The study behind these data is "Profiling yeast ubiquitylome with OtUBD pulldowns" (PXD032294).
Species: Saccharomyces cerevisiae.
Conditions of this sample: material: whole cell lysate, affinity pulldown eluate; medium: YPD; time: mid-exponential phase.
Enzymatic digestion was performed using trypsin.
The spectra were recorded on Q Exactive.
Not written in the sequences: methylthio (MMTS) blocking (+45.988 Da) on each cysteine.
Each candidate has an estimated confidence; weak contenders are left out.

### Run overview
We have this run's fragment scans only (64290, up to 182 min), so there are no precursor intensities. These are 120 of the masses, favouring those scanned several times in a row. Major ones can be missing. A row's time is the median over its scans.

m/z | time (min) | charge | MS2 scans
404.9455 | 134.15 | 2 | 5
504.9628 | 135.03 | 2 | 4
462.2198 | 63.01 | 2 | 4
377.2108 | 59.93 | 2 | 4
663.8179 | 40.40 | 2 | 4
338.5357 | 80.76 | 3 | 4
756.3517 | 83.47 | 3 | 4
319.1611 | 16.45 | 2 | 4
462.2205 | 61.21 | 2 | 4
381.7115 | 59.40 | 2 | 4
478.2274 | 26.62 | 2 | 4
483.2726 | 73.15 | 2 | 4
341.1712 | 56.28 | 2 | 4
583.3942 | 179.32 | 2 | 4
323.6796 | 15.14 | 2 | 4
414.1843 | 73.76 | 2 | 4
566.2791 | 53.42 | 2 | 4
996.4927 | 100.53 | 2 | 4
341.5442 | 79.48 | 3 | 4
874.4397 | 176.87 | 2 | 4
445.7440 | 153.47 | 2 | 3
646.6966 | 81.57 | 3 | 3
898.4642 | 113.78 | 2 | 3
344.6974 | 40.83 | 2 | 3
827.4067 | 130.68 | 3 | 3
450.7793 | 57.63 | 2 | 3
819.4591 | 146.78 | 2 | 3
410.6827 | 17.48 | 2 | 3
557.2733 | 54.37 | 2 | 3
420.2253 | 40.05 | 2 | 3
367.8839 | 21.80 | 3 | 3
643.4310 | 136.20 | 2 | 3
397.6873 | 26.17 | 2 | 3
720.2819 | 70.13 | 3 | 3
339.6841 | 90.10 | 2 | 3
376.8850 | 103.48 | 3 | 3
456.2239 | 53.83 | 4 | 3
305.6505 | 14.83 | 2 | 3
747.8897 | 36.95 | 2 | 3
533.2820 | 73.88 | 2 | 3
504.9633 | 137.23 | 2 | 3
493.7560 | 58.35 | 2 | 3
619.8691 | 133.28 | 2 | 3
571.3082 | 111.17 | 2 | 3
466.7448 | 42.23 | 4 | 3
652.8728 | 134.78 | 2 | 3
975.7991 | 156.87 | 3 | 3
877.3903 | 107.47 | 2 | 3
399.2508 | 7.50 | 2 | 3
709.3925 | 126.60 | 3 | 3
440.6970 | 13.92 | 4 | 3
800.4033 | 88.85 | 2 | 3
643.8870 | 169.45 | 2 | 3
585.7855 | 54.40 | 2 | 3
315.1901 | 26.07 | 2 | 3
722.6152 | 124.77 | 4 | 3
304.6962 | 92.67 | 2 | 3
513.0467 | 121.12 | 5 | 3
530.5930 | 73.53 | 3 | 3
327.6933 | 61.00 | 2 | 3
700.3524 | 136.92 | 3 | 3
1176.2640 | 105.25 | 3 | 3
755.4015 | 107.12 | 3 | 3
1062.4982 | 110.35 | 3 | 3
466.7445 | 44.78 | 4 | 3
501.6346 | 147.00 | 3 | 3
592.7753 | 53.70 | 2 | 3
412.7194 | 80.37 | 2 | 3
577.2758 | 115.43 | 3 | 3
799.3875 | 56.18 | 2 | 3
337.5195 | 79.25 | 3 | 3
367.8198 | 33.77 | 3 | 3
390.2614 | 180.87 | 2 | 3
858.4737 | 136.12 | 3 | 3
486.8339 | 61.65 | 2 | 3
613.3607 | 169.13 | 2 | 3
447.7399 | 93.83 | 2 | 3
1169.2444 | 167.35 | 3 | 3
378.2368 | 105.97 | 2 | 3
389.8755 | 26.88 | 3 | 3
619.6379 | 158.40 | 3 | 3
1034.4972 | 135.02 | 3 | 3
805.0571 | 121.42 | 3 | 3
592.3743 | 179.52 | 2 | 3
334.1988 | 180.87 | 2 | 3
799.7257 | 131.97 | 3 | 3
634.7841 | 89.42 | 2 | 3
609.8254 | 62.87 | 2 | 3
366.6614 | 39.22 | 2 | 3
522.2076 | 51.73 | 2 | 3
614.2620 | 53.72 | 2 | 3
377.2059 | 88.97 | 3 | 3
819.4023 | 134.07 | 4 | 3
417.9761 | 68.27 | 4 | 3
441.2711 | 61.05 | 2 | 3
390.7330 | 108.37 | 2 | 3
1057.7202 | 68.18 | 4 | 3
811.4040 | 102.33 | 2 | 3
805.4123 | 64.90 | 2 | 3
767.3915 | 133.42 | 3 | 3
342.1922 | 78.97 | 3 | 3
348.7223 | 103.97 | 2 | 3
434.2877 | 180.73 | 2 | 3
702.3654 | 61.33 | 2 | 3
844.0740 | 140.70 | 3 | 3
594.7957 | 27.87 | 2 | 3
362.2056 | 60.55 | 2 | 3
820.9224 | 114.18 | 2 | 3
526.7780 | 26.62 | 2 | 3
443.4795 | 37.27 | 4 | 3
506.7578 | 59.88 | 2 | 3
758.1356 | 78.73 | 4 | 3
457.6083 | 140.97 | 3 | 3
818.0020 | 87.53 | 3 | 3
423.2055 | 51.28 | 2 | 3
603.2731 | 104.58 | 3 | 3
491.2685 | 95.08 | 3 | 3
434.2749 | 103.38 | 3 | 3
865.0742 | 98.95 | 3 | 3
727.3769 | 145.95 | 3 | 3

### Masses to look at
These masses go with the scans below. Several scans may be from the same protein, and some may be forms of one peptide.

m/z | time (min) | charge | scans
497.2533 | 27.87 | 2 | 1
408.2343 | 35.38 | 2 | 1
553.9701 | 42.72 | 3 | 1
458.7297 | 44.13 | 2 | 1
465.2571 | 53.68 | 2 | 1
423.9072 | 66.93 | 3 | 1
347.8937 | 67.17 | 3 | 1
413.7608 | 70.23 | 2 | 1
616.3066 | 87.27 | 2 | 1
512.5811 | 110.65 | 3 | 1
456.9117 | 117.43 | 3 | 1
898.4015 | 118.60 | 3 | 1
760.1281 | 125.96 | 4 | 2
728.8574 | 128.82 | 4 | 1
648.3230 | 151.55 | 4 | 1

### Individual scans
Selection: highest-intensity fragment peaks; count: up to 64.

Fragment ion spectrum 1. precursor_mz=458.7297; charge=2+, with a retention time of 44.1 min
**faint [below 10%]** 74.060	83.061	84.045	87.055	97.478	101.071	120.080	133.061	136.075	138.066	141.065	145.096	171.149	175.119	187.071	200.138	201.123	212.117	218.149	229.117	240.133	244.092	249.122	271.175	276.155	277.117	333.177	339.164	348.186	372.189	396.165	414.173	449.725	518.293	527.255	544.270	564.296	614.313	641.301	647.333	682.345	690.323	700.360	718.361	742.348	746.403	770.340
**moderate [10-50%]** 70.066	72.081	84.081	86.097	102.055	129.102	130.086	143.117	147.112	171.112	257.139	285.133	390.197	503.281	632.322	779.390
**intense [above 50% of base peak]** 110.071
Fragment annotation:
* 147.112 = y1
* 276.155 = y2
* 333.177 = y3
* 390.197 = y4
* 503.281 = y5
* 632.322 = y6
* 779.390 = y7
* 285.133 = b2
* 414.173 = b3
* 527.255 = b4
* 641.301 = b6
* 770.340 = b7
* 129.102 = y1-H2O
* 130.086 = y1-NH3
* 372.189 = y4-H2O
* 614.313 = y6-H2O
* 396.165 = b3-H2O
* 257.139 = a2
* 742.348 = a7
* 449.725 = p-H2O++
* 143.117 = int LG-CO
* 171.112 = int LG
* 187.071 = int GE
* 244.092 = int GGE
* 249.122 = int FE-CO
* 277.117 = int FE
* 84.045 = Imm-E-H2O
* 84.081 = Imm-K-NH3
* 86.097 = Imm-L/I
* 102.055 = Imm-E
* 110.071 = Imm-H
* 120.080 = Imm-F
Proposed peptides:
- HFELGGEK (almost certain, 99%)

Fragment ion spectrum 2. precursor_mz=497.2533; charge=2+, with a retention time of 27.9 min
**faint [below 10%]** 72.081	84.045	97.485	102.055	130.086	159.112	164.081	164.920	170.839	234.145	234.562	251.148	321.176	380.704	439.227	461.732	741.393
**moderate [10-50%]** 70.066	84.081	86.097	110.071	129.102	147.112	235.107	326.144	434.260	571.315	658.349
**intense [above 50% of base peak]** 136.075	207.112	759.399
Fragment annotation:
* 147.112 = y1
* 234.145 = y2
* 321.176 = y3
* 434.260 = y4
* 571.315 = y5
* 658.349 = y6
* 759.399 = y7
* 461.732 = y8++
* 235.107 = b2
* 129.102 = y1-H2O
* 130.086 = y1-NH3
* 741.393 = y7-H2O
* 207.112 = a2
* 251.148 = int HL
* 326.144 = int TSH
* 439.227 = int TSHL
* 84.081 = Imm-K-NH3
* 86.097 = Imm-L/I
* 110.071 = Imm-H
* 136.075 = Imm-Y
Proposed peptides:
- AYTSHLSSK (almost certain, 99%)

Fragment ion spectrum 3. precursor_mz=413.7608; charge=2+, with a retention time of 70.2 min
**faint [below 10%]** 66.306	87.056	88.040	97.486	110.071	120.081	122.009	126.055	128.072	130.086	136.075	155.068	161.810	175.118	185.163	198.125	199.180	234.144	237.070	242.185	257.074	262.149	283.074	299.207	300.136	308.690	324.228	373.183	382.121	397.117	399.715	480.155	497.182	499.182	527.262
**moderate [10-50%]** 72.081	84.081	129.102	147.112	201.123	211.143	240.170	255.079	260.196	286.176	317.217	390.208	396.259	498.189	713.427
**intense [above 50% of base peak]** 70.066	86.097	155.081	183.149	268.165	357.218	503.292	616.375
Fragment annotation:
* 175.118 = y1
* 262.149 = y2
* 390.208 = y3
* 503.292 = y4
* 616.375 = y5
* 308.690 = y5++
* 713.427 = y6
* 357.218 = y6++
* 211.143 = b2
* 324.228 = b3
* 373.183 = y3-NH3
* 183.149 = a2
* 70.066 = Imm-P
* 86.097 = Imm-L/I
Proposed peptides:
- LPLIQSR (almost certain, 99%)

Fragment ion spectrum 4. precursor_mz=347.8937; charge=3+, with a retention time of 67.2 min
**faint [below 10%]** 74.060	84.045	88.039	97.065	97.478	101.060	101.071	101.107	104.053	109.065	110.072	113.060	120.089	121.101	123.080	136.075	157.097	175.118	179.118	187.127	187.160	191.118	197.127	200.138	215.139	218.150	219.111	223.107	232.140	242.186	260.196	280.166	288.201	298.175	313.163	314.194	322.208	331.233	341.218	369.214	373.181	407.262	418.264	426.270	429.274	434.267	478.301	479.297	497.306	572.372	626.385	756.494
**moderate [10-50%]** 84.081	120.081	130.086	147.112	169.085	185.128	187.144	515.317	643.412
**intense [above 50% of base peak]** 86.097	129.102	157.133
Fragment annotation:
* 147.112 = y1
* 74.060 = y1++
* 218.150 = y2
* 331.233 = y3
* 418.264 = y4
* 515.317 = y5
* 643.412 = y6
* 322.208 = y6++
* 756.494 = y7
* 429.274 = y8++
* 185.128 = b2
* 129.102 = y1-H2O
* 130.086 = y1-NH3
* 200.138 = y2-H2O
* 497.306 = y5-H2O
* 626.385 = y6-NH3
* 157.133 = a2
* 187.144 = int LT-CO
* 197.127 = int LT-H2O
* 215.139 = int LT
* 242.186 = int LK
* 280.166 = int PSL-H2O
* 298.175 = int PSL
* 369.214 = int PSLA
* 426.270 = int LKPS
* 84.081 = Imm-K-NH3
* 86.097 = Imm-L/I
* 101.107 = Imm-K
Proposed peptides:
- ALTLKPSLAK (almost certain, 99%)

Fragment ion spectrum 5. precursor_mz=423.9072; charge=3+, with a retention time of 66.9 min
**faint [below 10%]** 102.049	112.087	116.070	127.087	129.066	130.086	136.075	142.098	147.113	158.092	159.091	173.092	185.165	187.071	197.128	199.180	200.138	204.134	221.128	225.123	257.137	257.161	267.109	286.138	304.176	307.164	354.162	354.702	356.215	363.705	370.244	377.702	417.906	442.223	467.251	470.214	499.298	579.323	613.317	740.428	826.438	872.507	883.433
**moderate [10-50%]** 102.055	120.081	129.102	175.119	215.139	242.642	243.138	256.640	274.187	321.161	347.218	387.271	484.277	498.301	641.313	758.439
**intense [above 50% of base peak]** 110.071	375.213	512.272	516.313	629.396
Fragment annotation:
* 175.119 = y1
* 274.187 = y2
* 387.271 = y3
* 516.313 = y4
* 629.396 = y5
* 758.439 = y6
* 304.176 = b2
* 375.213 = b3
* 512.272 = b4
* 256.640 = b4++
* 641.313 = b5
* 321.161 = b5++
* 377.702 = b6++
* 883.433 = b7
* 442.223 = b7++
* 158.092 = y1-NH3
* 257.161 = y2-NH3
* 370.244 = y3-NH3
* 498.301 = y4-H2O
* 740.428 = y6-H2O
* 347.218 = a3
* 484.277 = a4
* 613.317 = a5
* 417.906 = p-H2O+++
* 267.109 = int HE
* 356.215 = int IEL
* 102.055 = Imm-E
* 110.071 = Imm-H
* 112.087 = Imm-R-NH3
* 120.081 = Imm-F
Proposed peptides:
- RFAHEIELVR (almost certain, 99%)

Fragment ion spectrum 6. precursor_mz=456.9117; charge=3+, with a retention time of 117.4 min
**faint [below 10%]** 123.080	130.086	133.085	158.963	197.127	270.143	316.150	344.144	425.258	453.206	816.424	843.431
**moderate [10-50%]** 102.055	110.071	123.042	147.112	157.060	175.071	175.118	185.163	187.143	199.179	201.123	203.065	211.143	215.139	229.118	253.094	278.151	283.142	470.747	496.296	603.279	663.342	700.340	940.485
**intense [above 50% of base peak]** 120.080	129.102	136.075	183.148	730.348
Fragment annotation:
* 147.112 = y1
* 278.151 = y2
* 730.348 = y6
* 843.431 = y7
* 940.485 = y8
* 470.747 = y8++
* 203.065 = b2
* 316.150 = b3
* 129.102 = y1-H2O
* 130.086 = y1-NH3
* 175.071 = a2
* 453.206 = int SLHD
* 663.342 = int PISLHD
* 110.071 = Imm-H
Proposed peptides:
- SDLLPISLHDMK (almost certain, 99%)

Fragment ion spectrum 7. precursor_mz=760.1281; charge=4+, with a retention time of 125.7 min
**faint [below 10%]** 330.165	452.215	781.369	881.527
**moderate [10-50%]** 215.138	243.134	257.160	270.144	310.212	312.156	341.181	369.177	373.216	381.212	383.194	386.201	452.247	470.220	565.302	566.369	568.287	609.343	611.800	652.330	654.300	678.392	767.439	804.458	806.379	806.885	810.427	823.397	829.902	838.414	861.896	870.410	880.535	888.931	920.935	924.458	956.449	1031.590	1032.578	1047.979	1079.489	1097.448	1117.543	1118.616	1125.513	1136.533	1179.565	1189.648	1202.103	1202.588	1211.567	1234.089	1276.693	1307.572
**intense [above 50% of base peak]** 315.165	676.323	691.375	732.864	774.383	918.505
Fragment annotation: no ion series assigned
Proposed peptides: no reliable match

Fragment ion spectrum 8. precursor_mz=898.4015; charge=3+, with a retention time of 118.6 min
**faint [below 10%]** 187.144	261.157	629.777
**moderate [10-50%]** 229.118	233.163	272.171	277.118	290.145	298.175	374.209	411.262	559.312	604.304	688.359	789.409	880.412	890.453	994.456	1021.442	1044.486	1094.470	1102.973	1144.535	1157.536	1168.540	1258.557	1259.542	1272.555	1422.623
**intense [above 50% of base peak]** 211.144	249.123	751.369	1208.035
Fragment annotation:
* 290.145 = y2
* 604.304 = y5
* 751.369 = y6
* 880.412 = y7
* 994.456 = y8
* 1157.536 = y9
* 1272.555 = y10
* 1021.442 = y16++
* 1102.973 = y17++
* 1208.035 = y19++
* 277.118 = b2
* 1094.470 = y17-NH3++
* 1144.535 = b9-NH3
* 249.123 = a2
* 211.144 = int PL
* 229.118 = int ID
* 374.209 = int PLY
Proposed peptides:
- FEPLYPREEEEDYNEFNSIDR as its M+2 isotope (almost certain, 99%)

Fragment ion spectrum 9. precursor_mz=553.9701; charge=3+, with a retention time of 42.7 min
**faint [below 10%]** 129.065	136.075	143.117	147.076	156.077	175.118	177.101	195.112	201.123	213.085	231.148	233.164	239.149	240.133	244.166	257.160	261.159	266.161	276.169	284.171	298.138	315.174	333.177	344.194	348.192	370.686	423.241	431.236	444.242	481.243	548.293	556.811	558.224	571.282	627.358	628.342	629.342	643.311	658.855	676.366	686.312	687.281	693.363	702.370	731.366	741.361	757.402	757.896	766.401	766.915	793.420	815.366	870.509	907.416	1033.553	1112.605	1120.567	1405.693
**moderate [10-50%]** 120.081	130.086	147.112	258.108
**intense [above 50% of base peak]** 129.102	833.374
Fragment annotation:
* 147.112 = y1
* 284.171 = y2
* 431.236 = y3
* 627.358 = y5
* 870.509 = y7
* 1112.605 = y10
* 556.811 = y10++
* 658.855 = y12++
* 702.370 = y13++
* 766.401 = y14++
* 257.160 = b2
* 344.194 = b3
* 548.293 = b5
* 1033.553 = b10
* 757.402 = b14++
* 129.102 = y1-H2O
* 130.086 = y1-NH3
* 266.161 = y2-H2O
* 693.363 = y13-H2O++
* 757.896 = y14-NH3++
* 239.149 = b2-H2O
* 240.133 = b2-NH3
* 120.081 = b2-H2O++
Proposed peptides:
- KQSGFGGQTK[Methyl]PVFHK (highly likely, 85%)

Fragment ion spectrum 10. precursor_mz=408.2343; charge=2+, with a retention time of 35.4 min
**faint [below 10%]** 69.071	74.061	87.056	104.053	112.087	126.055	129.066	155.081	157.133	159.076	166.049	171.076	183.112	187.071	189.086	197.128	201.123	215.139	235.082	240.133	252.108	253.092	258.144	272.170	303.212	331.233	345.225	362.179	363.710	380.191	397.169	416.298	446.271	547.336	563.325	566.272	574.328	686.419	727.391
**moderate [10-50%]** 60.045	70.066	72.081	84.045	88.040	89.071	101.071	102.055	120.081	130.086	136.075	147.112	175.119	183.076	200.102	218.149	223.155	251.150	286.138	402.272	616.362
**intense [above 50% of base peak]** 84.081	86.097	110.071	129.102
Fragment annotation:
* 147.112 = y1
* 218.149 = y2
* 331.233 = y3
* 402.272 = y4
* 616.362 = y6
* 200.102 = b2
* 129.102 = y1-H2O
* 130.086 = y1-NH3
* 201.123 = y2-NH3
* 727.391 = y7-NH3
* 363.710 = y7-H2O++
* 183.076 = b2-NH3
* 397.169 = b4-NH3
* 286.138 = int DVA
* 72.081 = Imm-V
* 84.045 = Imm-Q-NH3
* 84.081 = Imm-K-NH3
* 86.097 = Imm-L/I
* 88.040 = Imm-D
* 101.071 = Imm-Q
Proposed peptides:
- AQDVALAK (almost certain, 99%)

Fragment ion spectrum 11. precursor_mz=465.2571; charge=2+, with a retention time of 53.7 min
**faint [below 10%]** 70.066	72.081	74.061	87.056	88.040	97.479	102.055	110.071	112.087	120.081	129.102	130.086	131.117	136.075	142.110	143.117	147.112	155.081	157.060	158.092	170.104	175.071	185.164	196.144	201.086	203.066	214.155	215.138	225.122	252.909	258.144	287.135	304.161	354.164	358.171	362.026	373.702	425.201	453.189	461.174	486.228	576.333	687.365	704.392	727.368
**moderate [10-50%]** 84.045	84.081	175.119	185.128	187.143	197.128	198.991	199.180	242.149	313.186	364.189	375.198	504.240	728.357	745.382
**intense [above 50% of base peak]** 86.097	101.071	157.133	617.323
Fragment annotation:
* 175.119 = y1
* 304.161 = y2
* 375.198 = y3
* 504.240 = y4
* 617.323 = y5
* 745.382 = y6
* 185.128 = b2
* 313.186 = b3
* 158.092 = y1-NH3
* 287.135 = y2-NH3
* 358.171 = y3-NH3
* 486.228 = y4-H2O
* 727.368 = y6-H2O
* 728.357 = y6-NH3
* 364.189 = y6-H2O++
* 157.133 = a2
* 201.086 = int EA
* 214.155 = int LQ-CO
* 242.149 = int LQ
* 84.045 = Imm-E-H2O
* 86.097 = Imm-L/I
* 101.071 = Imm-Q
* 102.055 = Imm-E
* 112.087 = Imm-R-NH3
Proposed peptides:
- ALQLEAER (almost certain, 99%)

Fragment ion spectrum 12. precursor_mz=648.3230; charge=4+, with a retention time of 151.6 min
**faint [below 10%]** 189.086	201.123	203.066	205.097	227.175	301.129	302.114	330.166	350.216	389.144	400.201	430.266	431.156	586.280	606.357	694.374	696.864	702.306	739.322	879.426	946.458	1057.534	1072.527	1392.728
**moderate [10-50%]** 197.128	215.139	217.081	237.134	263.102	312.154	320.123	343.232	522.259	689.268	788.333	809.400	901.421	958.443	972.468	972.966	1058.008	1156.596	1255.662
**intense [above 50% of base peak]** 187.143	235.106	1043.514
Fragment annotation:
* 343.232 = y3
* 430.266 = y4
* 694.374 = y6
* 809.400 = y7
* 946.458 = y8
* 1043.514 = y9
* 522.259 = y9++
* 1156.596 = y10
* 1255.662 = y11
* 1392.728 = y12
* 696.864 = y12++
* 972.468 = y16++
* 215.139 = b2
* 330.166 = b3
* 197.128 = b2-H2O
* 312.154 = b3-H2O
* 187.143 = a2
* 189.086 = int TS
* 201.123 = int IS
* 203.066 = int SD
* 205.097 = int FG
* 217.081 = int TD
* 235.106 = int DF-CO
* 237.134 = int HV
* 263.102 = int DF
* 301.129 = int YH
* 302.114 = int DW
* 320.123 = int DFG
* 350.216 = int HVI
* 389.144 = int SDW
* 586.280 = int WYHV
* 972.966 = y16++ iso1
Proposed peptides:
- LTDFGISDWYHVIPHDYTSPVK (almost certain, 99%)

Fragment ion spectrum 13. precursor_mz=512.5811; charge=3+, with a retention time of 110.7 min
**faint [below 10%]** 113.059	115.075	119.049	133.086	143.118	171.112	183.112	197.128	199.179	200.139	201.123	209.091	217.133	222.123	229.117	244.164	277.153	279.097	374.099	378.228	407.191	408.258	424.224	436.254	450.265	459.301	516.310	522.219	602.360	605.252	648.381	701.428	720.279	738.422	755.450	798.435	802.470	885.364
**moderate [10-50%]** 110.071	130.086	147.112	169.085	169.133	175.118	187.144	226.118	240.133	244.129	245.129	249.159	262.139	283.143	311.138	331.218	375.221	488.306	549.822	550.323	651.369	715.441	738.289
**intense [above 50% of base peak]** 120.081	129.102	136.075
Fragment annotation:
* 147.112 = y1
* 262.139 = y2
* 375.221 = y3
* 488.306 = y4
* 651.369 = y5
* 798.435 = y6
* 244.129 = b2
* 407.191 = b3
* 522.219 = b4
* 738.289 = b6
* 885.364 = b7
* 129.102 = y1-H2O
* 130.086 = y1-NH3
* 226.118 = b2-H2O
* 605.252 = b5-H2O
* 720.279 = b6-H2O
* 201.123 = int LD-CO
* 229.117 = int LD
* 249.159 = int YI-CO
* 277.153 = int YI
* 279.097 = int YD
* 283.143 = int FY-CO
* 311.138 = int FY
* 424.224 = int FYI
* 120.081 = Imm-F
* 136.075 = Imm-Y
Proposed peptides:
- DKYDTDFYILDK (almost certain, 99%)

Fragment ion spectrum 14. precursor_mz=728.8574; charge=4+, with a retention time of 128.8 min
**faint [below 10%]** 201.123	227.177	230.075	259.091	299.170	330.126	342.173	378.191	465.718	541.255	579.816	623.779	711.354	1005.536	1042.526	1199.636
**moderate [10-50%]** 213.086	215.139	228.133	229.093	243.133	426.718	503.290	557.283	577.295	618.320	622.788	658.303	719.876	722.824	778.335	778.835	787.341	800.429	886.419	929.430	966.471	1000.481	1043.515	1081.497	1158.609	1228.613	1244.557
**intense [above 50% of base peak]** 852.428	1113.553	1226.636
Fragment annotation:
* 503.290 = y4
* 618.320 = y5
* 378.191 = y6++
* 852.428 = y7
* 426.718 = y7++
* 966.471 = y8
* 1081.497 = y9
* 541.255 = y9++
* 1244.557 = y10
* 622.788 = y10++
* 658.303 = y11++
* 722.824 = y12++
* 787.341 = y13++
* 228.133 = b2
* 299.170 = b3
* 929.430 = b8
* 1042.526 = b9
* 1113.553 = b10
* 557.283 = b10++
* 1226.636 = b11
* 778.335 = y13-H2O++
* 778.835 = y13-NH3++
* 215.139 = int TL
* 227.177 = int LI
* 230.075 = int DN
* 243.133 = int EL
* 259.091 = int EE
* 330.126 = int EEA
Proposed peptides:
- LNASEREELALIEEAYDNPHDTLNR (almost certain, 99%)

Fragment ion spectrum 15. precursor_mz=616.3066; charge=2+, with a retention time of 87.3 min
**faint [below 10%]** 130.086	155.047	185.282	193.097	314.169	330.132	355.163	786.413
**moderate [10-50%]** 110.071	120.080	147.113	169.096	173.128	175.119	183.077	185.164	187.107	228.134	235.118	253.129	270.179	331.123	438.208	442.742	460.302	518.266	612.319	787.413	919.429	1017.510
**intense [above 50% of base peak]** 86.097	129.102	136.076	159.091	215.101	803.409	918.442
Fragment annotation:
* 175.119 = y1
* 518.266 = y4
* 803.409 = y6
* 918.442 = y7
* 1017.510 = y8
* 215.101 = b2
* 314.169 = b3
* 187.107 = a2
* 159.091 = Imm-W
Proposed peptides:
- VDVDWVTNQR (almost certain, 99%)

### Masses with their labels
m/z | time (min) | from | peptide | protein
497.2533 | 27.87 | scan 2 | AYTSHLSSK | QCR10
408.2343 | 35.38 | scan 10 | AQDVALAK | PRP8
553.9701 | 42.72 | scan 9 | KQSGFGGQTK[Methyl]PVFHK | RPL42A
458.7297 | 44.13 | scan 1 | HFELGGEK | RPL42A
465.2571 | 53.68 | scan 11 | ALQLEAER | DPS1
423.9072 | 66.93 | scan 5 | RFAHEIELVR | DPS1
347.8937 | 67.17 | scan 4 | ALTLKPSLAK | NMA111
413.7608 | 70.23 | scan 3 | LPLIQSR | DPS1
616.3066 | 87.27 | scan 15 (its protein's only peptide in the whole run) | VDVDWVTNQR | HRQ1 (rests on one peptide)
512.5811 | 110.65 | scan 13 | DKYDTDFYILDK | DPS1
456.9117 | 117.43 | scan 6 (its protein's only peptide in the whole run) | SDLLPISLHDMK | RTP1 (rests on one peptide)
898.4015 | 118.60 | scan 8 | FEPLYPREEEEDYNEFNSIDR as its M+2 isotope | PRP8
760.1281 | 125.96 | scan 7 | unknown | -
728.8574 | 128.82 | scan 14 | LNASEREELALIEEAYDNPHDTLNR | PRP8
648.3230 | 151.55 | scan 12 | LTDFGISDWYHVIPHDYTSPVK | PTK2

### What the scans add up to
- Scans 1 and 9: 2 peptides of Large ribosomal subunit protein eL42A (RPL42A, P0CX27). These scans cover residues 46-60 and 90-97 of its 106 residues.
- Scans 3, 5, 11 and 13: 4 peptides of Aspartate--tRNA ligase, cytoplasmic (DPS1, P04802). These scans cover residues 51-58, 78-84, 372-381 and 436-447 of its 557 residues.
- Scans 8, 10 and 14: 3 peptides of Pre-mRNA-splicing factor 8 (PRP8, P33334). These scans cover residues 352-372, 496-503 and 929-953 of its 2413 residues.